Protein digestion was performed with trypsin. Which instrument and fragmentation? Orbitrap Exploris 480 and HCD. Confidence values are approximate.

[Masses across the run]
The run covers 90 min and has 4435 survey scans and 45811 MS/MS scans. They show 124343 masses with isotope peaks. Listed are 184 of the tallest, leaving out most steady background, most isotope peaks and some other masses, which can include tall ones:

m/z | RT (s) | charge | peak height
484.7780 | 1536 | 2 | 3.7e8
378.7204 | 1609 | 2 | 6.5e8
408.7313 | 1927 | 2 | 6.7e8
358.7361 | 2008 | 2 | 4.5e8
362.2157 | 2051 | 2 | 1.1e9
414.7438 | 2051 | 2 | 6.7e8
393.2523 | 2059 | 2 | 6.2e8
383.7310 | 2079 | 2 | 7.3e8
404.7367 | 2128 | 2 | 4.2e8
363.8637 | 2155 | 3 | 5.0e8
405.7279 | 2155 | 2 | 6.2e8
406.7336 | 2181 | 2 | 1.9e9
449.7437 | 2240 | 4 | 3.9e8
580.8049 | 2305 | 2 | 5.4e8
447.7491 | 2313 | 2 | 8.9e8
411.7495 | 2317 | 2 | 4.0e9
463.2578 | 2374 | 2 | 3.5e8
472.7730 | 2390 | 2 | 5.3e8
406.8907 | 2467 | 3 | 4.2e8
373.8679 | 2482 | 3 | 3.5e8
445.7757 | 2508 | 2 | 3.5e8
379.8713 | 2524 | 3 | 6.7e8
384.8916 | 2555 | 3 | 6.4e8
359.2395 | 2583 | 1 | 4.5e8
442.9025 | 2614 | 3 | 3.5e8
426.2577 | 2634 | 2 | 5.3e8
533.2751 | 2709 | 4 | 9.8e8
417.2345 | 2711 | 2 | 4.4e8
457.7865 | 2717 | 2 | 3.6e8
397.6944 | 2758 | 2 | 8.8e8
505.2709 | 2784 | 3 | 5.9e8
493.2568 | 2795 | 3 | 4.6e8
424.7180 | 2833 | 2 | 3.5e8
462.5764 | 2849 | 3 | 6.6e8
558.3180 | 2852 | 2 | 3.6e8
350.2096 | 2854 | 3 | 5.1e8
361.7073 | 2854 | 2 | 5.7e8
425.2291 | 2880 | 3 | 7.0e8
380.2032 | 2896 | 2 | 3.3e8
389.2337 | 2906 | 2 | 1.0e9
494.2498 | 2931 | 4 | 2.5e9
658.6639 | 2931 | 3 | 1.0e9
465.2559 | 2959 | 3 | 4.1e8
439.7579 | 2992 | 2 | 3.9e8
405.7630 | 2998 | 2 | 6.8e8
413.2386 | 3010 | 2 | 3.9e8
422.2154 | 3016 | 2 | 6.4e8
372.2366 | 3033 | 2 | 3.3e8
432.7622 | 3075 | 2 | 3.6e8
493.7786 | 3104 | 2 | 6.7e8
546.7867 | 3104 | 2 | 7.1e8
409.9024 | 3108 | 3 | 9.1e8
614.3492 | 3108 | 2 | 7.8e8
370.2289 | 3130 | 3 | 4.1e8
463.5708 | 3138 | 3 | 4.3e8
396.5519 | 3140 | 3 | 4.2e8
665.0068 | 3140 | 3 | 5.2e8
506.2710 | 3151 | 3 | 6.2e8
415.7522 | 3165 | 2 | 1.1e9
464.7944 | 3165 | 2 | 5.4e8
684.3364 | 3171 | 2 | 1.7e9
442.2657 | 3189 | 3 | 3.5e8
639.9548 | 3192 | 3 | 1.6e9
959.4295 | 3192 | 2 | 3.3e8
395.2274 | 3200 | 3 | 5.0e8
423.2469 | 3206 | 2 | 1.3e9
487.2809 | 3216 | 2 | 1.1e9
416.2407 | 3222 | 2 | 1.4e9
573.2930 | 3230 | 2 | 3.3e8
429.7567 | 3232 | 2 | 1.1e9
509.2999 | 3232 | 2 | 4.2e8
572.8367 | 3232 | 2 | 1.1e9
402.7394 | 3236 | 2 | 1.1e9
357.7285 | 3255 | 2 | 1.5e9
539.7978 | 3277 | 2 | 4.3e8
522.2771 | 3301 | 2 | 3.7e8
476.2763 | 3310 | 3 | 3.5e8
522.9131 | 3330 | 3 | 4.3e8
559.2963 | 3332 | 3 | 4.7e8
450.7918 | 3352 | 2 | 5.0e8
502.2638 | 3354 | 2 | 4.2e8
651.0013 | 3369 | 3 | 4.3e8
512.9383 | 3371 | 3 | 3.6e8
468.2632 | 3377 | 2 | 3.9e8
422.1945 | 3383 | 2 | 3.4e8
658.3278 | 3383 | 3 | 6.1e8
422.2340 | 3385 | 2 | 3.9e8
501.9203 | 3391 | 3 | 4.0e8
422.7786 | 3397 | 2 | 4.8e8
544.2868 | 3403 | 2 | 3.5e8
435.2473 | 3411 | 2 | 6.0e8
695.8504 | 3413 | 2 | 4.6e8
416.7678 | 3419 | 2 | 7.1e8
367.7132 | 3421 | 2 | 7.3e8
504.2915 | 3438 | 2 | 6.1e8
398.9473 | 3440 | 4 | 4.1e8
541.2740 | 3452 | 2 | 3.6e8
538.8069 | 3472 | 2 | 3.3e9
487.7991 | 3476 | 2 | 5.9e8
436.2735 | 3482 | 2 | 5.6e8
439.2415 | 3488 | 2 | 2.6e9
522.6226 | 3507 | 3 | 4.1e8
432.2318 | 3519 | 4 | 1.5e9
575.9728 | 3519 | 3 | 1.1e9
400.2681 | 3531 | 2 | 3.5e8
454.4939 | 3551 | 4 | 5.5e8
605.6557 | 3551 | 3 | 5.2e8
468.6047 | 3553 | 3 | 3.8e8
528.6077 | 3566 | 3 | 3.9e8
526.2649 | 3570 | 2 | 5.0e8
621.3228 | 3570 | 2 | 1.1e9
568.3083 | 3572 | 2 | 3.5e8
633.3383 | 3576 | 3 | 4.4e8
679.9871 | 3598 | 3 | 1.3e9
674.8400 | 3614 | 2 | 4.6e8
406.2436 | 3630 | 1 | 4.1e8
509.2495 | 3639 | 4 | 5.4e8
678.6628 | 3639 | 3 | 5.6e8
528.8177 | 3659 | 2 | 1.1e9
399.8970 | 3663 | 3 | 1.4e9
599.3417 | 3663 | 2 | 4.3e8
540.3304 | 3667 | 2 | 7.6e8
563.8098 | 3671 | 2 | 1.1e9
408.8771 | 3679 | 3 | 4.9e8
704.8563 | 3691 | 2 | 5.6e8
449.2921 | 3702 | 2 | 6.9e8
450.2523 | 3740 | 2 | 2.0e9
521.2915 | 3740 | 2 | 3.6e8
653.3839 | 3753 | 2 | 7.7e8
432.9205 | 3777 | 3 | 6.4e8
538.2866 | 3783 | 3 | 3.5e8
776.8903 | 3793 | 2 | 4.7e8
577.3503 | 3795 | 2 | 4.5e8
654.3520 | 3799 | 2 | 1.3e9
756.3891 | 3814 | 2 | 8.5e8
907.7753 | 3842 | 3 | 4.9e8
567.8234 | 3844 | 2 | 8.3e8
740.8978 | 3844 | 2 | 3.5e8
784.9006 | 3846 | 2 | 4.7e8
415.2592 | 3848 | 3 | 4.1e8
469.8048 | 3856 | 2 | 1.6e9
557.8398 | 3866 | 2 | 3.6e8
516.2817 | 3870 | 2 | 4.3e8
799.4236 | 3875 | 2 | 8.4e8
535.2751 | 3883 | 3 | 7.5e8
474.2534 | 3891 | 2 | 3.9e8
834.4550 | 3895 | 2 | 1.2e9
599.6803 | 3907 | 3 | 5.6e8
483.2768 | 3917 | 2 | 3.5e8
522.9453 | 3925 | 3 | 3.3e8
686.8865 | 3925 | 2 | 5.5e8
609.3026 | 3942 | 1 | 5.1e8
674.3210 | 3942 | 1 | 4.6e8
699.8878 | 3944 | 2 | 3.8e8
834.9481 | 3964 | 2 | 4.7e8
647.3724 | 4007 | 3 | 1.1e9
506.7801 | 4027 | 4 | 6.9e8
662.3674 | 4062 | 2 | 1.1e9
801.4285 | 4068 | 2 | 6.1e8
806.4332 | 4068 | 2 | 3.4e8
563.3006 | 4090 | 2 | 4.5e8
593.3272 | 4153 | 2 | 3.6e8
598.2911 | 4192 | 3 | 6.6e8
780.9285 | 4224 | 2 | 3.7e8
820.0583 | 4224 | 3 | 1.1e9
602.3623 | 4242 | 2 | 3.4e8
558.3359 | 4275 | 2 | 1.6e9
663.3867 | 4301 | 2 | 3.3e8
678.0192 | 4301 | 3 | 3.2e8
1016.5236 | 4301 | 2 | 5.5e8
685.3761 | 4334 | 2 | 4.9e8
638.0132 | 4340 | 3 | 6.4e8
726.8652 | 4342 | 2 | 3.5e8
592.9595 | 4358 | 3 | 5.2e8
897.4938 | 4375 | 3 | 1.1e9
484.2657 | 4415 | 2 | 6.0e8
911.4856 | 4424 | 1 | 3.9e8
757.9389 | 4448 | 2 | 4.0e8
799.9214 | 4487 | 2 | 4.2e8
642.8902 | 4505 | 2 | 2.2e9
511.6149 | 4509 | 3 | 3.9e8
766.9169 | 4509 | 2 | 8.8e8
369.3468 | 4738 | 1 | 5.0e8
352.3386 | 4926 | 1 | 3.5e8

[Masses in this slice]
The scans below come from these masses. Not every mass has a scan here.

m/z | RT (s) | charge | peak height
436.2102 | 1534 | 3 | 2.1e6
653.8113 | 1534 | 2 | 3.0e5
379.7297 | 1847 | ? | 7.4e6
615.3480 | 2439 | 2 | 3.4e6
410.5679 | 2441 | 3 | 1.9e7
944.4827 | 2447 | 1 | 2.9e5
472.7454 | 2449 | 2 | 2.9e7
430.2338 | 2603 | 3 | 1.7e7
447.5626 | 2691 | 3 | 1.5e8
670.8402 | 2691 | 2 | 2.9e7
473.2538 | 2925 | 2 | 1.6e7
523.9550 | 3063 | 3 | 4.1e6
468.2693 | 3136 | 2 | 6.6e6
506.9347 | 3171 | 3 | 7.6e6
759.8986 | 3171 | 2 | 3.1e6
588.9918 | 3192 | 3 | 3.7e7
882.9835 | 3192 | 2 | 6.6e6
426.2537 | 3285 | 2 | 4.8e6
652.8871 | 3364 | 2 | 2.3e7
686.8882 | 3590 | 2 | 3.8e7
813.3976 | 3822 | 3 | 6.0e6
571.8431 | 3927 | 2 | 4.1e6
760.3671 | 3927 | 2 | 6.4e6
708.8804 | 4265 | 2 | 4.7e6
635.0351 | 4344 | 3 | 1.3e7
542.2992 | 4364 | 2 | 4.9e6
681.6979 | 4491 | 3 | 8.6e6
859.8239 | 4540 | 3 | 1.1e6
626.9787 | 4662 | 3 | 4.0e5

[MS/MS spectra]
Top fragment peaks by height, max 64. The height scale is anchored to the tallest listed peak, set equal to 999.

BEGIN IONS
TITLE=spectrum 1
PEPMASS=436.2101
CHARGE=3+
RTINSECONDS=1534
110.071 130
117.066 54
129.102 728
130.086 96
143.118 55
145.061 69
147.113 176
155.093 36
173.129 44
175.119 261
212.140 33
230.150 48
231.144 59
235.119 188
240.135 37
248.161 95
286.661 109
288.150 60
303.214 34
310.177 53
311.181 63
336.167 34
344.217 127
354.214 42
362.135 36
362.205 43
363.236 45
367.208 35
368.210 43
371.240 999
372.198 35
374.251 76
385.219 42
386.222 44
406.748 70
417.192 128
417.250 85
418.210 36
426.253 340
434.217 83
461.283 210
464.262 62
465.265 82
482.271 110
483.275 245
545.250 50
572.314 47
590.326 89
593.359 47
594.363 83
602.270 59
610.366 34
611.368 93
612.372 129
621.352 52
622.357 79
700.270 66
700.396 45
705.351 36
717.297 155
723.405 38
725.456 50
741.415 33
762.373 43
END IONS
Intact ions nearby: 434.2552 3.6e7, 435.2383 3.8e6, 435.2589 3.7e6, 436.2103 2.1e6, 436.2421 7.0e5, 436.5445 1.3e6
Ranking:
1. RMEQGDESAKR	99%
Fragment annotation:
y1	175.119
y4	461.283
b6	717.297
b3	417.192
y5-H2O 2+	286.661
y5	590.326
y3	374.251
b6-NH3	700.270
b2	288.150
y4 2+	231.144
b5	602.270
b4	545.250
y5-H2O	572.314
y7	762.373
y6	705.351
y2	303.214

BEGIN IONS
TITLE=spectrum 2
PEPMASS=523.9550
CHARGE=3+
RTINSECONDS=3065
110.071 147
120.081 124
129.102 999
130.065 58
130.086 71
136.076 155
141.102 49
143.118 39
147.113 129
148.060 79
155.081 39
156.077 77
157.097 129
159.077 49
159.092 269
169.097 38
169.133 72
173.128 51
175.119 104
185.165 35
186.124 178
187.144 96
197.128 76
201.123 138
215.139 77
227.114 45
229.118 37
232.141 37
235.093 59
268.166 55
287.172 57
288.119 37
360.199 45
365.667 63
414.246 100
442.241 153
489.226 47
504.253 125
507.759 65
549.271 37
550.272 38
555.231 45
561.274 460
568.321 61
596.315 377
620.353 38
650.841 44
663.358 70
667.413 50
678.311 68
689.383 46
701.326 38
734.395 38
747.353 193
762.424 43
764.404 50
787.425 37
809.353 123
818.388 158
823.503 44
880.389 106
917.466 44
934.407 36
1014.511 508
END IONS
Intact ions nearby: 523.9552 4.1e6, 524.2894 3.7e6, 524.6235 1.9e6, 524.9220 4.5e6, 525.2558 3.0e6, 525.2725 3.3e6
Ranking:
1. GVLTGKPVAWGGSQGR	99%
Fragment annotation:
a2	129.102
y10	1014.511
y6	561.274
imm. W	159.092
y7	747.353
internal GK	186.124
y8	818.388
b2	157.097
y5	504.253
y1	175.119
internal LT-CO	187.144
internal LT	215.139
internal PV	197.128
internal PV-CO	169.133
y10 2+	507.759
y7-NH3 2+	365.667
internal TGK	287.172
internal PVA	268.166
internal TG	159.077
y3	360.199
y13 2+	650.841
b9	823.503
y9	917.466
y2	232.141

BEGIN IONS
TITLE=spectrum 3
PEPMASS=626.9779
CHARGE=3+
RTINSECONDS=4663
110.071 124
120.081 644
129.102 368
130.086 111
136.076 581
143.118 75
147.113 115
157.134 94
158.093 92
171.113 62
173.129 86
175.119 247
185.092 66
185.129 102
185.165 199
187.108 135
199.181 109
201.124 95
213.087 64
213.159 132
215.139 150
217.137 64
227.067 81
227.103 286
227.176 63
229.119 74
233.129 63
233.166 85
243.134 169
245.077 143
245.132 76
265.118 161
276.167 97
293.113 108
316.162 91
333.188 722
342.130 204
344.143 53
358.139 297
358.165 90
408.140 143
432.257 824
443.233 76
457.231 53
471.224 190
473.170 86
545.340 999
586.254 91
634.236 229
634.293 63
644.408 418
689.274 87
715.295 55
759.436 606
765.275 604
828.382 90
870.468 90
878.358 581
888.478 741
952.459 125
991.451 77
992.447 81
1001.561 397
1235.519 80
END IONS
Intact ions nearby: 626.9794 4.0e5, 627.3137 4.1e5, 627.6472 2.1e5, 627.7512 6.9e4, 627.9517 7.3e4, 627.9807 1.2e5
Ranking:
1. YEDPEMIIEDVLVGTR	99%
Fragment annotation:
y5	545.340
y4	432.257
y8	888.478
y3	333.188
y7	759.436
b6	765.275
imm. Y	136.076
b7	878.358
y6	644.408
y9	1001.561
internal PE	227.103
y1	175.119
b5	634.236
internal EDP	342.130
internal VL-CO	185.165
internal PEMI	471.224
internal IE	243.134
a2	265.118
internal IE-CO	215.139
internal ED	245.077
b3	408.140
internal VL	213.159
internal II-CO	199.181
b2	293.113
y2	276.167
y1-NH3	158.093
y3-NH3	316.162
y8-H2O	870.468
internal DPEM	473.170
b8 iso1	992.447
internal ED-H2O	227.067
b10	1235.519
b8	991.451
internal MI	245.132
internal DP-CO	185.092
internal MI-CO	217.137
internal DP	213.087
internal II	227.176
internal IEDV	457.231
internal EDV	344.143

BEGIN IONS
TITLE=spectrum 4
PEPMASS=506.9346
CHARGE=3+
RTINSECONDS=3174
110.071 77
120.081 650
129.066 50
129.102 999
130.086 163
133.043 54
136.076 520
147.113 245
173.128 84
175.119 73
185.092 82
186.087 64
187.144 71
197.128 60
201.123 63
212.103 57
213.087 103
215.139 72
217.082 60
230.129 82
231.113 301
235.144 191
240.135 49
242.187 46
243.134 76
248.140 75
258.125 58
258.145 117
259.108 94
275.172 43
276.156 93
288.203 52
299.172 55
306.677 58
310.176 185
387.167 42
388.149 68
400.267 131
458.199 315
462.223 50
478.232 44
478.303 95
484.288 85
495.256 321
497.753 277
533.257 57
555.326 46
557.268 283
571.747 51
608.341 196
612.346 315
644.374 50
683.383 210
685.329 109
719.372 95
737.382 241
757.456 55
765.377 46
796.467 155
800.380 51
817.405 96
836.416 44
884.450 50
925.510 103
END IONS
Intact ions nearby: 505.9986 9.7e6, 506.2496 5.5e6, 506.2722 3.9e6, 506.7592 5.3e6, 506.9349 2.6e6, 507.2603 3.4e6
Ranking:
1. KAGGAVAQAFDQIDK	85%
Fragment annotation:
y1-H2O	129.102
b3-H2O 2+	120.081
y1	147.113
b8	683.383
y1-NH3	130.086
b6	484.288
internal AGG	186.087
internal VAQ	299.172
b3-NH3	240.135
y6	765.377
b7	555.326
y7	836.416

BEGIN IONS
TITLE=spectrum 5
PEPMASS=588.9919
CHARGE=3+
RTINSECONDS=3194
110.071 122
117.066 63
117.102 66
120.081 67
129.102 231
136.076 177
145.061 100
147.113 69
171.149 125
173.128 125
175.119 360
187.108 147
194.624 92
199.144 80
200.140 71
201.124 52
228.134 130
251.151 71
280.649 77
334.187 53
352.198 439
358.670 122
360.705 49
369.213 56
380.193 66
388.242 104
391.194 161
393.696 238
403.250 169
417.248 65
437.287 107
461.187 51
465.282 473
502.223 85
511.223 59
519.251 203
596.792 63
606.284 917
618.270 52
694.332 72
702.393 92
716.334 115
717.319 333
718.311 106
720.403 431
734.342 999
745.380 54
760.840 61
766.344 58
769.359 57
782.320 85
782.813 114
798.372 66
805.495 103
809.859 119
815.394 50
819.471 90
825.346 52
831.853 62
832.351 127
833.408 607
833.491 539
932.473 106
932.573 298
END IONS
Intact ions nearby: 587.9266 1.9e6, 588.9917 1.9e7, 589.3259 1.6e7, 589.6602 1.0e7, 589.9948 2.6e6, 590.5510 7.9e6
Ranking:
1. ITHLPTGIVVQSQSER	99%
Fragment annotation:
y6	734.342
y5	606.284
y7	833.408
b8	833.491
b4	465.282
b3	352.198
b7	720.403
y1	175.119
y6-NH3	717.319
y4	519.251
y3	391.194
internal VQ	228.134
internal VV-CO	171.149
imm. H	110.071
y6-H2O 2+	358.670
y6-H2O	716.334
a4	437.287
y8	932.473
a8	805.495
b7-H2O	702.393
y4-NH3	502.223
internal VV	199.144
internal HL	251.151
internal VQ-CO	200.140
b8 2+	417.248
internal LPTG	369.213
b3-H2O	334.187
y7-H2O	815.394
b7 2+	360.705

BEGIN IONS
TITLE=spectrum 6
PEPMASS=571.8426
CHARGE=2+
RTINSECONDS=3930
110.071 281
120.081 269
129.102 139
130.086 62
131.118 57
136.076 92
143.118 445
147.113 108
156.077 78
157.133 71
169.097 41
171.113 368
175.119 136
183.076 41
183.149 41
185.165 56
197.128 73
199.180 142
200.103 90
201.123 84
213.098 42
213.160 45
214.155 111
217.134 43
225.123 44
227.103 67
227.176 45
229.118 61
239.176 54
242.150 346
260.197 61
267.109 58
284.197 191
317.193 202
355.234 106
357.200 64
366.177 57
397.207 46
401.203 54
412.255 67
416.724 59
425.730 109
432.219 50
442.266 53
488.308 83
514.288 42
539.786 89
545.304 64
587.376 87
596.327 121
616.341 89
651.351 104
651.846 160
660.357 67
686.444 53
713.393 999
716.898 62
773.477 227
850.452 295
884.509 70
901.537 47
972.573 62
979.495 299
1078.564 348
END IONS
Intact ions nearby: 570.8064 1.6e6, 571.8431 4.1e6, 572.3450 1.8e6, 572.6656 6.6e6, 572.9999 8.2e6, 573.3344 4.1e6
Ranking:
1. GLAQSVVDIIK	99%
Fragment annotation:
a2	143.118
b2	171.113
b3	242.150
y7	773.477
y1-H2O	129.102
a3	214.155
y1	147.113
y5	587.376
y4	488.308
y8-NH3	884.509
y1-NH3	130.086
y9	972.573
y2	260.197
internal SVVD	401.203
y6	686.444
y8-H2O 2+	442.266
y8	901.537

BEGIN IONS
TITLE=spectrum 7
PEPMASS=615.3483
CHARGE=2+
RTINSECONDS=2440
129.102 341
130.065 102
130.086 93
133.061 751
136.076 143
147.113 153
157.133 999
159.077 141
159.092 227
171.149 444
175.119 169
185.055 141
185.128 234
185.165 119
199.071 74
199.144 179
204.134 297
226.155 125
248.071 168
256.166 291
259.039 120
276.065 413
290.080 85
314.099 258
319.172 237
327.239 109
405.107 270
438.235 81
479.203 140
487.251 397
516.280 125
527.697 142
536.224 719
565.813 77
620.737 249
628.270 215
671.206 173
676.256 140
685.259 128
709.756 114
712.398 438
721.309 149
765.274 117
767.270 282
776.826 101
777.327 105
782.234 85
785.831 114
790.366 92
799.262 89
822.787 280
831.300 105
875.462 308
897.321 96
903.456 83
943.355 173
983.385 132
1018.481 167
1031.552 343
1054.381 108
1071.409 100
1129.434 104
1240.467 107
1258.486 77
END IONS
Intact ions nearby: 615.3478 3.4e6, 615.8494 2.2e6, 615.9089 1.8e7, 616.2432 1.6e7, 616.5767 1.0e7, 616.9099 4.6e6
Ranking:
1. VVGVYPKPNEK	99%
Fragment annotation:
a2	171.149
y6	712.398
y4	487.251
y9	1031.552
y1-H2O	129.102
y7	875.462
b3	256.166
b2	199.144
y1	147.113
imm. Y	136.076
y9 2+	516.280
y1-NH3	130.086
y7 2+	438.235
y10 2+	565.813

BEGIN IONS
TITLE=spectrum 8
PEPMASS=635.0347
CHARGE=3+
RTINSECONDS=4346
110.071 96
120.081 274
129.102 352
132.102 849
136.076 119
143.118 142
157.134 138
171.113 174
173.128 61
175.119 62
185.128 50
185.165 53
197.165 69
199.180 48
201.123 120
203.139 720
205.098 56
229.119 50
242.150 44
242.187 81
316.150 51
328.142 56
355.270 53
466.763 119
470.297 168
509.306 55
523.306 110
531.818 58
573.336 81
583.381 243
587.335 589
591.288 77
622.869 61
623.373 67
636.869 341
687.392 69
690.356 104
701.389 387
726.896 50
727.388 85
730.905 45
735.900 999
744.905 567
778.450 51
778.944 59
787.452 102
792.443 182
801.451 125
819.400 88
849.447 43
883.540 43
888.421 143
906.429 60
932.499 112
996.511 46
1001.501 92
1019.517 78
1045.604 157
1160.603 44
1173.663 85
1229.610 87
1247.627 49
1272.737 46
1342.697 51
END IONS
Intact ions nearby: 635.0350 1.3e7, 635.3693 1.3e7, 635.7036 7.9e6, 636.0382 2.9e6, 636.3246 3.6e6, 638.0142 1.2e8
Ranking:
1. KLLDIPDHLQVESIVAL	99%
Fragment annotation:
b13-H2O 2+	735.900
y1	132.102
y2	203.139
b10 2+	587.335
b13 2+	744.905
b12 2+	701.389
b11 2+	636.869
b5	583.381
b14-H2O 2+	792.443
internal VA	171.113
b4	470.297
b9	1045.604
internal VA-CO	143.118
b14 2+	801.451
internal SI	201.123
b8 2+	466.763
b9 2+	523.306
internal PDHLQV	690.356
imm. H	110.071
b10	1173.663
b2	242.187
internal PDHLQ	591.288
internal SI-CO	173.128
b3	355.270
internal VES	316.150
y2-H2O	185.128
internal LD	229.119
b11	1272.737
internal LQ	242.150

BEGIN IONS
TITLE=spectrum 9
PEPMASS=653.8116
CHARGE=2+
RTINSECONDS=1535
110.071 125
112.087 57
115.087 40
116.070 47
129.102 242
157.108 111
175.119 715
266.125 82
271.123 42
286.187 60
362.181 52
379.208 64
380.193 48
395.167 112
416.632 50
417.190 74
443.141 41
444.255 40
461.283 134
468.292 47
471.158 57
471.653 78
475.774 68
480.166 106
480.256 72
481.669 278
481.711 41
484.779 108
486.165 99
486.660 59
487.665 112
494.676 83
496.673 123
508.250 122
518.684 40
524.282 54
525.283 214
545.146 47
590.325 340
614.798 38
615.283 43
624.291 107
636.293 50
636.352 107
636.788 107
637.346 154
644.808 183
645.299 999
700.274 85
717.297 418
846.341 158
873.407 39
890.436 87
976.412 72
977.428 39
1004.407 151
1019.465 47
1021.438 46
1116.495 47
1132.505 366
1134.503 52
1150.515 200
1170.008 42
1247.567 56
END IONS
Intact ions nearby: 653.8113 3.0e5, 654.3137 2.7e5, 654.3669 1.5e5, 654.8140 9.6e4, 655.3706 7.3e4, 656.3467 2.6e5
Same neutral mass as scan 1, in a different charge state and at about the same time. Shared peaks include scan 1's b3, b6, y1, y4 and y5.
Ranking:
1. RMEQGDESAKR	99%
Fragment annotation:
p-NH3 2+	645.299
y1	175.119
b6	717.297
b10	1132.505
y5	590.325
y10	1150.515
p-H2O 2+	644.808
b7	846.341
b9	1004.407
y4	461.283
y1-H2O	157.108
y8	890.436
b6-NH3	700.274
b3	417.190
a9	976.412
y2-NH3	286.187
imm. R-NH3	112.087
y9	1019.465
b2-NH3	271.123
y4-NH3	444.255
y8-NH3	873.407

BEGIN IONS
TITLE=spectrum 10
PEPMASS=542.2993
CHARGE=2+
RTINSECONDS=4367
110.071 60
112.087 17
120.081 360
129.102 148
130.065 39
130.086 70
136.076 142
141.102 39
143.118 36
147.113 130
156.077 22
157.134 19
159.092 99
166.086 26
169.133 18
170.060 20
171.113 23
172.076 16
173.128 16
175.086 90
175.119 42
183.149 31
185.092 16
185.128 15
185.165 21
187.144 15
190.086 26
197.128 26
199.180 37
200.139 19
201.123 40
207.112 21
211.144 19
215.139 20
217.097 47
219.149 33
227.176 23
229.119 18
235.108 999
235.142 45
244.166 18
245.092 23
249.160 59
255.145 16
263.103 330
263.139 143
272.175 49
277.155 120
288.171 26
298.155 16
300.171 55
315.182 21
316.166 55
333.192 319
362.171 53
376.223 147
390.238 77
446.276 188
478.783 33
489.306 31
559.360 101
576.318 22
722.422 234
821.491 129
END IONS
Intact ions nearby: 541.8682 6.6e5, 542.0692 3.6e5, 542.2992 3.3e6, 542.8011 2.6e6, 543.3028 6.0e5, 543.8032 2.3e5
Ranking:
1. DFVYILWK	95%
Fragment annotation:
a2	235.108
imm. F	120.081
b2	263.103
y2	333.192
y5	722.422
y3	446.276
y1-H2O	129.102
internal VYI	376.223
internal VY	263.139
imm. Y	136.076
y1	147.113
y6	821.491
internal YI	277.155
y4	559.360
imm. W	159.092
internal YIL	390.238
y1-NH3	130.086
internal YI-CO	249.160
y2-NH3	316.166
internal LW	300.171
b3	362.171
internal LW-CO	272.175
internal VY-CO	235.142
internal IL-CO	199.180
internal VYIL	489.306
b2-H2O	245.092
internal IL	227.176
internal YILW	576.318
y2-H2O	315.182

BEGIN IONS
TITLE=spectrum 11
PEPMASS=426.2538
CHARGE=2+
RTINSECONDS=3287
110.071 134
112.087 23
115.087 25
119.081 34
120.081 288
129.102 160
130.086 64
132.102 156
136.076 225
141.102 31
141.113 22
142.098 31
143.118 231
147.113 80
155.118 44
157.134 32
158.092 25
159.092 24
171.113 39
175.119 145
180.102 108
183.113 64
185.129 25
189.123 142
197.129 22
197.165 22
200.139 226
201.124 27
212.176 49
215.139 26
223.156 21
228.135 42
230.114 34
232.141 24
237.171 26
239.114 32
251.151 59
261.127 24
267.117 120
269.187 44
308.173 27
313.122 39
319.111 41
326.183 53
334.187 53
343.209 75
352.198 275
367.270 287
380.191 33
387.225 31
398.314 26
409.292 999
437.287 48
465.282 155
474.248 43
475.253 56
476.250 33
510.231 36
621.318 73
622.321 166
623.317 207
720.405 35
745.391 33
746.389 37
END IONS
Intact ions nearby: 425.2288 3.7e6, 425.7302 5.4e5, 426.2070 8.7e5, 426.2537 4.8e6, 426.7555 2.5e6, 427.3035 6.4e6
Compared with scan 5, the neutral mass is about 913.46 Da lighter. Shared peaks include scan 5's b3, b4 and b7.
Ranking:
1. ITHLPTGI	90%
2. ITHIPTGI	10%
Leucine and isoleucine cannot be told apart here.
Fragment annotation (first sequence):
b3	352.198
y1	132.102
b4	465.282
y2	189.123
imm. H	110.071
b3-H2O	334.187
a4	437.287
y2-H2O	171.113
b7	720.405
y4	387.225
b2	215.139
b2-H2O	197.129

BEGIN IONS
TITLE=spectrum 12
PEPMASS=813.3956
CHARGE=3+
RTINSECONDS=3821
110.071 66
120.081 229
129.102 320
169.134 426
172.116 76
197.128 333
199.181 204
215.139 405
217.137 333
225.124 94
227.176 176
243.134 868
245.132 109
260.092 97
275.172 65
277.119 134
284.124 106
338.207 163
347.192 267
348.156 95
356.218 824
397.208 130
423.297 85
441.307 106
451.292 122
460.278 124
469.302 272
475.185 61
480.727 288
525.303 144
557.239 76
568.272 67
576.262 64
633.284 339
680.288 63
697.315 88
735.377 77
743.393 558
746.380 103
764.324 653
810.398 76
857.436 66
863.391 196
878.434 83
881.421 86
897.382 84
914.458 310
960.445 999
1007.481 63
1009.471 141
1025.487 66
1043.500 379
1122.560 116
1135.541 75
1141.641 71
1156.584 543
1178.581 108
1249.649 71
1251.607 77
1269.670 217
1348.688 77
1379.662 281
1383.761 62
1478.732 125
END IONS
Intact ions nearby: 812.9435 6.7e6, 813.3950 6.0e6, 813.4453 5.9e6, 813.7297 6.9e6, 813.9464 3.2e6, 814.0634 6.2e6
Ranking:
1. MLDDLGVHQIEAGVPVMGGDEQK	99%
Fragment annotation:
y9	960.445
y7	764.324
y6	633.284
a2	217.137
y1-H2O	129.102
y9 2+	480.727
b13	1379.662
y8	863.391
b9	1009.471
b14	1478.732
b10	1122.560
b2	245.132
b8	881.421
b11	1251.607
internal PVMGGD	557.239
imm. H	110.071
y2	275.172
y5	576.262
b4	475.185

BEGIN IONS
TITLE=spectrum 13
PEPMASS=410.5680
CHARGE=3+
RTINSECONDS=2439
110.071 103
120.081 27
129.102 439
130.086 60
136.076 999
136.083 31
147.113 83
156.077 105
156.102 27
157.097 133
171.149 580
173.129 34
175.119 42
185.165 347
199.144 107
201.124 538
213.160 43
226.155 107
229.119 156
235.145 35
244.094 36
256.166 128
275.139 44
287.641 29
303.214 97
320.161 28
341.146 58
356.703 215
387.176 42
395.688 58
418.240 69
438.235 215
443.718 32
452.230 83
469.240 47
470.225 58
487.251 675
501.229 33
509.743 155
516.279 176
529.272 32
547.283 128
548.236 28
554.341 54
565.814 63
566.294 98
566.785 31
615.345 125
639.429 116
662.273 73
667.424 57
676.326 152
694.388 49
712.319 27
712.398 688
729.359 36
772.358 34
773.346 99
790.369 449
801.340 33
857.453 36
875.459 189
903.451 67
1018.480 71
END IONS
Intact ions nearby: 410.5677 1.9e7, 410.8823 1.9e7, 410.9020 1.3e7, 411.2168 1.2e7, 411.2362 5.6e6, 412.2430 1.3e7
The same neutral mass as scan 7, in a different charge state and at about the same time. Shared peaks include scan 7's b3, y1, y4, y6, y7, y7 2+, y9 2+ and y10 2+.
Ranking:
1. VVGVYPKPNEK	99%
Fragment annotation:
imm. Y	136.076
y6	712.398
y4	487.251
a2	171.149
y1-H2O	129.102
y7 2+	438.235
y6 2+	356.703
y7	875.459
y9 2+	516.279
internal VG	157.097
b3	256.166
b6	615.345
internal PK	226.155
b2	199.144
internal PKPNE	566.294
y1	147.113
y10 2+	565.814
y1-NH3	130.086
y4-NH3	470.225
internal PNE	341.146
y6-H2O	694.388
y4-H2O	469.240
y7-H2O	857.453
internal NE	244.094
internal GVY	320.161
Probable co-eluting peptide: VIDINEEDRK/3 at m/z 410.88, with b2 213.160, y2 303.214, y3 418.240, y4 547.283, y5 676.326, y6 790.369, y7 903.451, y8 1018.480

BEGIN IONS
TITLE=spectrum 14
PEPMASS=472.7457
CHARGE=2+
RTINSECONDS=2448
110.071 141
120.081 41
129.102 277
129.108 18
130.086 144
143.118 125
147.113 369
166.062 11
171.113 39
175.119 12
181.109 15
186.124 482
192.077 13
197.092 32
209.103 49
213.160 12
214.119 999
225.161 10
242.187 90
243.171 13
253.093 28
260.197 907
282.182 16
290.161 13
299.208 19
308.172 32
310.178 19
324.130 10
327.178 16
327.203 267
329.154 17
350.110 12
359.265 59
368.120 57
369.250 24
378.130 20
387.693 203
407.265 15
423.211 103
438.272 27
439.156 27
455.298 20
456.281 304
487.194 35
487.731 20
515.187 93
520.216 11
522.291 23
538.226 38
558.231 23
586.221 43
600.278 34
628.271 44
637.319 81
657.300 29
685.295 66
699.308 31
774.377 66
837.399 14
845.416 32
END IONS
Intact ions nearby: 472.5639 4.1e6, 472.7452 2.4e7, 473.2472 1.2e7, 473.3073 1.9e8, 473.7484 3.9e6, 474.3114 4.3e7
Ranking:
1. VAHDDFIK	99%
Fragment annotation:
y2	260.197
y1	147.113
y1-H2O	129.102
y6 2+	387.693
y1-NH3	130.086
imm. H	110.071
a2	143.118
y7 2+	423.211
internal HDDF	515.187
y2-H2O	242.187
y5	637.319
y6	774.377
b6	685.295
internal HDD	368.120
internal AH	209.103
imm. F	120.081
b2	171.113
b5	538.226
b3	308.172
y7	845.416
a6	657.300
internal HD	253.093
internal AHDD	439.156
y4	522.291
internal DDF	378.130
internal AH-CO	181.109
y3	407.265
y2-NH3	243.171
b3-H2O	290.161
b5-H2O	520.216
internal AHD	324.130

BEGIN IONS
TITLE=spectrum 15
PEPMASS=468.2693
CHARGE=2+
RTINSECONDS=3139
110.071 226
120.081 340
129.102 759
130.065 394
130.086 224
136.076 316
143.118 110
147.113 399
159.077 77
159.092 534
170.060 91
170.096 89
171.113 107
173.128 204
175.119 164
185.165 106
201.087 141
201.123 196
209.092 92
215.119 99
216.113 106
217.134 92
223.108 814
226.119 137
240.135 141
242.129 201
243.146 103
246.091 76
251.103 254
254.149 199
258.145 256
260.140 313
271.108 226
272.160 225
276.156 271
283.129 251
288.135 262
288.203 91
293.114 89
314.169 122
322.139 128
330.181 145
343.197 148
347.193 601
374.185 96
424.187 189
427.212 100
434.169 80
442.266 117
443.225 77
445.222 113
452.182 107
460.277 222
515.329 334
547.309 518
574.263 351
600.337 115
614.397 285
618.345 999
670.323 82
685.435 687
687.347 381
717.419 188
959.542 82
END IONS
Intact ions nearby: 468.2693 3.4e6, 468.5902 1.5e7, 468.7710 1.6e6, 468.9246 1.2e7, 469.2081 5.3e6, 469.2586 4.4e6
Ranking:
1. SYAVVQLR	95%
Fragment annotation:
a2	223.108
y6	685.435
y4	515.329
imm. Y	136.076
y5	614.397
b2	251.103
y1	175.119
b3	322.139
y2	288.203
Probable co-eluting peptide: MNKAELVASIAEK/3 at m/z 468.59, with y1 147.113, b2 246.091, y2 276.156, y3 347.193, b3 374.185, b4 445.222, y4 460.277, y5 547.309, b5 574.263, y6 618.345, b6 687.347, y7 717.419, y9 959.542

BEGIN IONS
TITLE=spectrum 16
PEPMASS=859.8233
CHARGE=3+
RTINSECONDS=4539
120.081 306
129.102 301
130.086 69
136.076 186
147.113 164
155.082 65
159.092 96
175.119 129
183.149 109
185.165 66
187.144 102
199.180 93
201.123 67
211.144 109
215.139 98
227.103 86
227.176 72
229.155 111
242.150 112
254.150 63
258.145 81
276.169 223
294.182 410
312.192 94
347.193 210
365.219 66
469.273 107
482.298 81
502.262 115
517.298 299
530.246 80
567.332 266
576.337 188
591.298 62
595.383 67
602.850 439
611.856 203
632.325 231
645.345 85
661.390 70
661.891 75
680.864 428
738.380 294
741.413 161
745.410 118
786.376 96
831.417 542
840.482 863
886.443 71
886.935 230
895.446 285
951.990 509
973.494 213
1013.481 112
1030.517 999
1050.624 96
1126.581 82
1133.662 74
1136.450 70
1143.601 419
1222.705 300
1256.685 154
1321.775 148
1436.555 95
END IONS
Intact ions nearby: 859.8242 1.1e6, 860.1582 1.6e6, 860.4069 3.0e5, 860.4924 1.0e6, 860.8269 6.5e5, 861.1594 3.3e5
Ranking:
1. KIADALEVPLTAVLLGNNIDGLAEK	99%
Fragment annotation:
y10	1030.517
b8	840.482
b12-H2O 2+	602.850
y11	1143.601
internal PLT-H2O	294.182
y1-H2O	129.102
b12	1222.705
y5	517.298
b11-H2O 2+	567.332
y6	632.325
y9	973.494
y3	347.193
b12 2+	611.856
b11 2+	576.337
y1	147.113
b7	741.413
y12	1256.685
b13	1321.775
y7	745.410
internal GLA	242.150
y10-NH3	1013.481
internal PL-CO	183.149
internal PL	211.144
b9 2+	469.273
internal LT-CO	187.144
internal LT	215.139
b10	1050.624
internal PLT	312.192
internal LL-CO	199.180
y11-NH3	1126.581
internal PLTAV	482.298
y2-H2O	258.145
b13 2+ iso1	661.891
b11-H2O	1133.662
internal LL	227.176
b13 2+	661.390
y1-NH3	130.086
internal PLTAVL	595.383

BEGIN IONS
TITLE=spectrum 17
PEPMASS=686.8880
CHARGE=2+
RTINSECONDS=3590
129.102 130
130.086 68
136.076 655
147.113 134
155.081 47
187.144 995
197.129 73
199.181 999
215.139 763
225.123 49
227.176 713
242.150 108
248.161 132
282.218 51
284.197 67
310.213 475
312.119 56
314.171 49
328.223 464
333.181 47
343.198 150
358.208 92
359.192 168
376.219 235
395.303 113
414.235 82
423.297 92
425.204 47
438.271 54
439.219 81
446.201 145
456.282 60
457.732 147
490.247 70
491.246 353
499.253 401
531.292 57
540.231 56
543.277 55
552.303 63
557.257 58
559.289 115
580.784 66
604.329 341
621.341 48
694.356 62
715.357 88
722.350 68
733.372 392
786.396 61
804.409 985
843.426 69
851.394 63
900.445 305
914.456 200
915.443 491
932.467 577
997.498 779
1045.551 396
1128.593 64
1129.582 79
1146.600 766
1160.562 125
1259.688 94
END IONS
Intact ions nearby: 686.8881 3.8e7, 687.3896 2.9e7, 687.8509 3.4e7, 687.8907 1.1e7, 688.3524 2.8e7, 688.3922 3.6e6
Ranking:
1. ILTLQAELDQTK	99%
Fragment annotation:
a2	199.181
y7	804.409
y10	1146.600
b2	227.176
y8	932.467
y8-NH3	915.443
b3-H2O	310.213
b3	328.223
y9	1045.551
y6	733.372
y4	491.246
y5	604.329
y3	376.219
y8-H2O	914.456
y3-NH3	359.192
internal TLQ	343.198
y8-H2O 2+	457.732
y1	147.113
y2	248.161
y1-H2O	129.102
internal LQ	242.150
y11	1259.688
b4-H2O	423.297
y3-H2O	358.208
y6-H2O	715.357
internal TLQA	414.235
y10-NH3	1129.582
y1-NH3	130.086
y10-H2O	1128.593
y7-H2O	786.396
internal LTLQ	456.282
internal AEL	314.171
y11-H2O 2+	621.341
Probable co-eluting peptide: TLYPGSGFIYEK/2 at m/z 687.85, with b2 215.139, y3 439.219, y4 552.303, y7 843.426, y8 900.445, y9 997.498, y10 1160.562

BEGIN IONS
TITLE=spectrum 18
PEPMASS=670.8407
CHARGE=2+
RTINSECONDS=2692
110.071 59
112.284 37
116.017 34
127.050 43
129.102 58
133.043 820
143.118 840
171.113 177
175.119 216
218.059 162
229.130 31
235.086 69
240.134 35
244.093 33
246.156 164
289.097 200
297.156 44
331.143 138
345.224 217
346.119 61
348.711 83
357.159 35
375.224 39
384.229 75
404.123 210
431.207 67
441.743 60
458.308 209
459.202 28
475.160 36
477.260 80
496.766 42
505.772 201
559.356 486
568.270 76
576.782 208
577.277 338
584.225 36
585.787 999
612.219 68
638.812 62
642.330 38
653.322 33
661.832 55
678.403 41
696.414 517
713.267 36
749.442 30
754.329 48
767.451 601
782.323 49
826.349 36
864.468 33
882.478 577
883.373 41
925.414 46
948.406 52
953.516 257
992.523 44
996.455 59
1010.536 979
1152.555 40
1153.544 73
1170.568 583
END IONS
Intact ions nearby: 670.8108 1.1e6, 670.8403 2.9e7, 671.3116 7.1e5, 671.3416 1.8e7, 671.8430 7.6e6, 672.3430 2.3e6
Ranking:
1. GIC[+57.0215]GADAHTIVAR	99%
Fragment annotation:
y11 2+	585.787
y10	1010.536
a2	143.118
imm. C(cam)	133.043
y7	767.451
y11	1170.568
y8	882.478
y6	696.414
y5	559.356
y11-NH3 2+	577.277
y9	953.516
y3	345.224
y1	175.119
internal C[+57.0215]GAD	404.123
y4	458.308
y11-H2O 2+	576.782
y10 2+	505.772
internal C[+57.0215]GA	289.097
b2	171.113
y2	246.156
internal C[+57.0215]G	218.059
b3	331.143
y6 2+	348.711
y9 2+	477.260
y7 2+	384.229
y11-NH3	1153.544
a5	431.207
y8 2+	441.743
imm. H	110.071
b10	996.455
p-H2O 2+	661.832
b8	782.323
a8	754.329
y10-H2O	992.523
y10-H2O 2+	496.766
y6-H2O	678.403
b9	883.373
y11-H2O	1152.555
y7-H2O 2+	375.224
y12 2+	642.330
internal GAD	244.093
y8-H2O	864.468
y2-NH3	229.130
y7-H2O	749.442
b5	459.202

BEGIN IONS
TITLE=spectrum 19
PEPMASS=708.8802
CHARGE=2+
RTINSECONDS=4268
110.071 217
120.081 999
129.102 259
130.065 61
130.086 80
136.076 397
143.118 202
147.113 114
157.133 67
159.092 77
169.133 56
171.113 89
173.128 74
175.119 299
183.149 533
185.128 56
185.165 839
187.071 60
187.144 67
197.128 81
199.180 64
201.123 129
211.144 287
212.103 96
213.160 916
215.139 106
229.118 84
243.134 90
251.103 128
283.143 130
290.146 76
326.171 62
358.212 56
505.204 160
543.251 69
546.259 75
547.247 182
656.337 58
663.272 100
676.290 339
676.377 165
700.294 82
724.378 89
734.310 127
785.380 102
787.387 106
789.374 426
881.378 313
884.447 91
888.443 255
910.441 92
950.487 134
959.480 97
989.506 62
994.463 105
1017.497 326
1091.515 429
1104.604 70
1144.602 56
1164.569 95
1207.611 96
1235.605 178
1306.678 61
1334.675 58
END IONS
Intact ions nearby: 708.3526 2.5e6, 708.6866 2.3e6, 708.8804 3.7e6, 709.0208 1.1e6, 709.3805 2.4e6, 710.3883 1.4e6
Ranking:
1. VLIPIFAGTHGEY	99%
Fragment annotation:
imm. F	120.081
b2	213.160
a2	185.165
internal IP-CO	183.149
y10	1091.515
imm. Y	136.076
y8	881.378
internal IP	211.144
imm. H	110.071
y4	505.204
y7	734.310
y9	994.463
y6	663.272
y10 2+	546.259
internal GE	187.071
internal PIF	358.212

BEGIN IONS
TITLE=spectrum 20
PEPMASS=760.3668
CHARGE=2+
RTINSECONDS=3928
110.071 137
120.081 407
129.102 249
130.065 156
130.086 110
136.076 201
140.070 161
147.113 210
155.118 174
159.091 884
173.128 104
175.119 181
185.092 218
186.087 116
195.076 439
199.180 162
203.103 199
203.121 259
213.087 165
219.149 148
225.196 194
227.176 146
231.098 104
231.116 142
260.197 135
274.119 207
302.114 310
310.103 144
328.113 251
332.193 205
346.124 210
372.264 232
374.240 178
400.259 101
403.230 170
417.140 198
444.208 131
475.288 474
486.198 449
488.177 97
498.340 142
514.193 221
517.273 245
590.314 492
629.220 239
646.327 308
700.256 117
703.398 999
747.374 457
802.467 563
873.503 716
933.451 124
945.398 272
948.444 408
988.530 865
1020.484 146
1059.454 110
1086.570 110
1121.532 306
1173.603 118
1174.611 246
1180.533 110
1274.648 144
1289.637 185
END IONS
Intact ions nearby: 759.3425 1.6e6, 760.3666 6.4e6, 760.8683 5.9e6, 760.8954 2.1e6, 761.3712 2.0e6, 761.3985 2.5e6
Ranking:
1. ETDWDAVLDTNLK	99%
Fragment annotation:
y6	703.398
imm. W	159.091
y9	988.530
y8	873.503
y7	802.467
y5	590.314
y4	475.288
internal DW	302.114
b3-H2O	328.113
y1-H2O	129.102
y10	1174.611
b5-H2O	629.220
b4-H2O	514.193
b3	346.124
y1	147.113
internal DW-CO	274.119
a2	203.103
internal DWD	417.140
y11	1289.637
y3	374.240
b2-H2O	213.087
y2	260.197
internal LDTN	444.208
b6-H2O	700.256
y1-NH3	130.086
b2	231.098
internal DWDA	488.177

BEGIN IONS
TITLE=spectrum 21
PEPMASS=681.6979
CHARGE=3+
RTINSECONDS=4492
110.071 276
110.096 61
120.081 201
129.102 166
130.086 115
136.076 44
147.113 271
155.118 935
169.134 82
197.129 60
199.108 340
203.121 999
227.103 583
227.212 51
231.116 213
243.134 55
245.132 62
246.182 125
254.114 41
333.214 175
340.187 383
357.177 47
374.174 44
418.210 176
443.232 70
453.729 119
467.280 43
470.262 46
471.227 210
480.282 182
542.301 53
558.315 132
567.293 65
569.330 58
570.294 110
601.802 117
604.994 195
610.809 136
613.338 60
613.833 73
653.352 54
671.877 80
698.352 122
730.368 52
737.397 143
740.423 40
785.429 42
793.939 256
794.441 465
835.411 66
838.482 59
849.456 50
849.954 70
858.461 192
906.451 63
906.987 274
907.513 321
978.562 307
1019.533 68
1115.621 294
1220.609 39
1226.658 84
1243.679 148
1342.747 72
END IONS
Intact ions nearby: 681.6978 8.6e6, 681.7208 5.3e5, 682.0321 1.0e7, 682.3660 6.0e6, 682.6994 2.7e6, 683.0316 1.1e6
Ranking:
1. VMPELMVQHAINSIFSVK	99%
Fragment annotation:
a2	203.121
internal PE	227.103
y7	794.441
internal PEL	340.187
internal PE-CO	199.108
y9	978.562
y10	1115.621
imm. H	110.071
y16 2+	906.987
y1	147.113
y14 2+	793.939
b2	231.116
internal MPEL	471.227
imm. F	120.081
y16 3+	604.994
y15 2+	858.461
y4	480.282
y3	333.214
y1-H2O	129.102
y11	1243.679
y13 2+	737.397
y10 2+	558.315
y2	246.182
internal PELMVQ	698.352
y1-NH3	130.086
b5	570.294
y11-NH3	1226.658
y12 2+	671.877
y11-NH3 2+	613.833
y12	1342.747
y15-NH3 2+	849.954
internal LM	245.132
y11-H2O 2+	613.338
internal EL	243.134
a5	542.301
y15-H2O 2+	849.456
internal ELM	374.174
y14-NH3 2+	785.429

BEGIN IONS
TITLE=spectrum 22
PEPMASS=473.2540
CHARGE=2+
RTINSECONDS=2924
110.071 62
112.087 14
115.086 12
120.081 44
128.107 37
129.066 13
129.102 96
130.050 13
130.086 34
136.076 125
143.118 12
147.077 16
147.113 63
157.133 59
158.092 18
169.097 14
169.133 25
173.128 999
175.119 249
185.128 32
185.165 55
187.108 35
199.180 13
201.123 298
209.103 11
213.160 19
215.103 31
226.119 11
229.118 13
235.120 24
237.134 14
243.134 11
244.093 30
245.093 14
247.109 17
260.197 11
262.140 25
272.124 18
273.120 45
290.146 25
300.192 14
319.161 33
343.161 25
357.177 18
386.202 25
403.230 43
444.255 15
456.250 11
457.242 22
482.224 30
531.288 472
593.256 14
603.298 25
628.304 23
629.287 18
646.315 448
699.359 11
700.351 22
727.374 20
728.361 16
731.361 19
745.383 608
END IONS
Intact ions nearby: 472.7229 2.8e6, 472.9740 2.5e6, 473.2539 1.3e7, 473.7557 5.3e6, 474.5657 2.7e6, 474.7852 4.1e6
Ranking:
1. SIVDGAIDR	95%
Fragment annotation:
a2	173.128
y7	745.383
y5	531.288
y6	646.315
b2	201.123
y1	175.119
internal AI-CO	157.133
internal IV-CO	185.165
y2-NH3	273.120
y3	403.230
internal VD-CO	187.108
internal AI	185.128
internal VD	215.103
internal DGA	244.093
internal VDGA	343.161
y2	290.146
y3-NH3	386.202
y6-H2O	628.304
y4-NH3	457.242
y7-H2O	727.374
internal IV	213.160
y1-NH3	158.092
y6-NH3	629.287
internal VDG	272.124
internal DGAI	357.177
y7-NH3	728.361
imm. R-NH3	112.087
b3	300.192
internal GA	129.066
internal ID	229.118

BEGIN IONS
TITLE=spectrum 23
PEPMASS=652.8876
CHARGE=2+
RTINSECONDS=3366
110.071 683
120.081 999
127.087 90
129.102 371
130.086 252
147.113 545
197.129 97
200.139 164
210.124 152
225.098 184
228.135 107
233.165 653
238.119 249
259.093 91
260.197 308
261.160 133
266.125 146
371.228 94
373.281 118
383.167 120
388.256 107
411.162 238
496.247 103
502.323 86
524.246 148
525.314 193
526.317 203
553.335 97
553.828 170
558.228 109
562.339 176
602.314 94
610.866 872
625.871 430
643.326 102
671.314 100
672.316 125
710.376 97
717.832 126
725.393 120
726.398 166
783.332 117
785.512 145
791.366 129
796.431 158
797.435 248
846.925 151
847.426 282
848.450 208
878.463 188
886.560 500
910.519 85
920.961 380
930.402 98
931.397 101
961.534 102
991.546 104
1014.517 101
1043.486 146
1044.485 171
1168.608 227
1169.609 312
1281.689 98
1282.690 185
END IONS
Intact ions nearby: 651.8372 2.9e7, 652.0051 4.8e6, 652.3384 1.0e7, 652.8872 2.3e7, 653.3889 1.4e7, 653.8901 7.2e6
Ranking: no peptide assigned

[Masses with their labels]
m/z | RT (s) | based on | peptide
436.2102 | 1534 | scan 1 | RMEQGDESAKR
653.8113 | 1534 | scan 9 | RMEQGDESAKR
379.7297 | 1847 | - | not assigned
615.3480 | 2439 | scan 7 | VVGVYPKPNEK
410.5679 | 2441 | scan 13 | VVGVYPKPNEK
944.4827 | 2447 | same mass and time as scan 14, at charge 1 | VAHDDFIK
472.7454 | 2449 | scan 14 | VAHDDFIK
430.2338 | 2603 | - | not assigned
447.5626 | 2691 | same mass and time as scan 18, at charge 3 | GIC[+57.0215]GADAHTIVAR
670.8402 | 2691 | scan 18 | GIC[+57.0215]GADAHTIVAR
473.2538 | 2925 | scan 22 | SIVDGAIDR
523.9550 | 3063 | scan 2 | GVLTGKPVAWGGSQGR
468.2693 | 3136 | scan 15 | SYAVVQLR
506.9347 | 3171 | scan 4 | KAGGAVAQAFDQIDK
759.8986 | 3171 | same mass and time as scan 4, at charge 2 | KAGGAVAQAFDQIDK
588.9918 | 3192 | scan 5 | ITHLPTGIVVQSQSER
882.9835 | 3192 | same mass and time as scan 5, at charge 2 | ITHLPTGIVVQSQSER
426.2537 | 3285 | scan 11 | ITHLPTGI
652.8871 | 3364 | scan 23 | not assigned
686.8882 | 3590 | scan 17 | ILTLQAELDQTK
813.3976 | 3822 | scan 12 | MLDDLGVHQIEAGVPVMGGDEQK
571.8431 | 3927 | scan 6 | GLAQSVVDIIK
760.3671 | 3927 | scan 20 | ETDWDAVLDTNLK
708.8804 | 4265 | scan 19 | VLIPIFAGTHGEY
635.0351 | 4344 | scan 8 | KLLDIPDHLQVESIVAL
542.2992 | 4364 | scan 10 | DFVYILWK
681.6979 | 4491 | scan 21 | VMPELMVQHAINSIFSVK
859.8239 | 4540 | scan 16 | KIADALEVPLTAVLLGNNIDGLAEK
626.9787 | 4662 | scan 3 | YEDPEMIIEDVLVGTR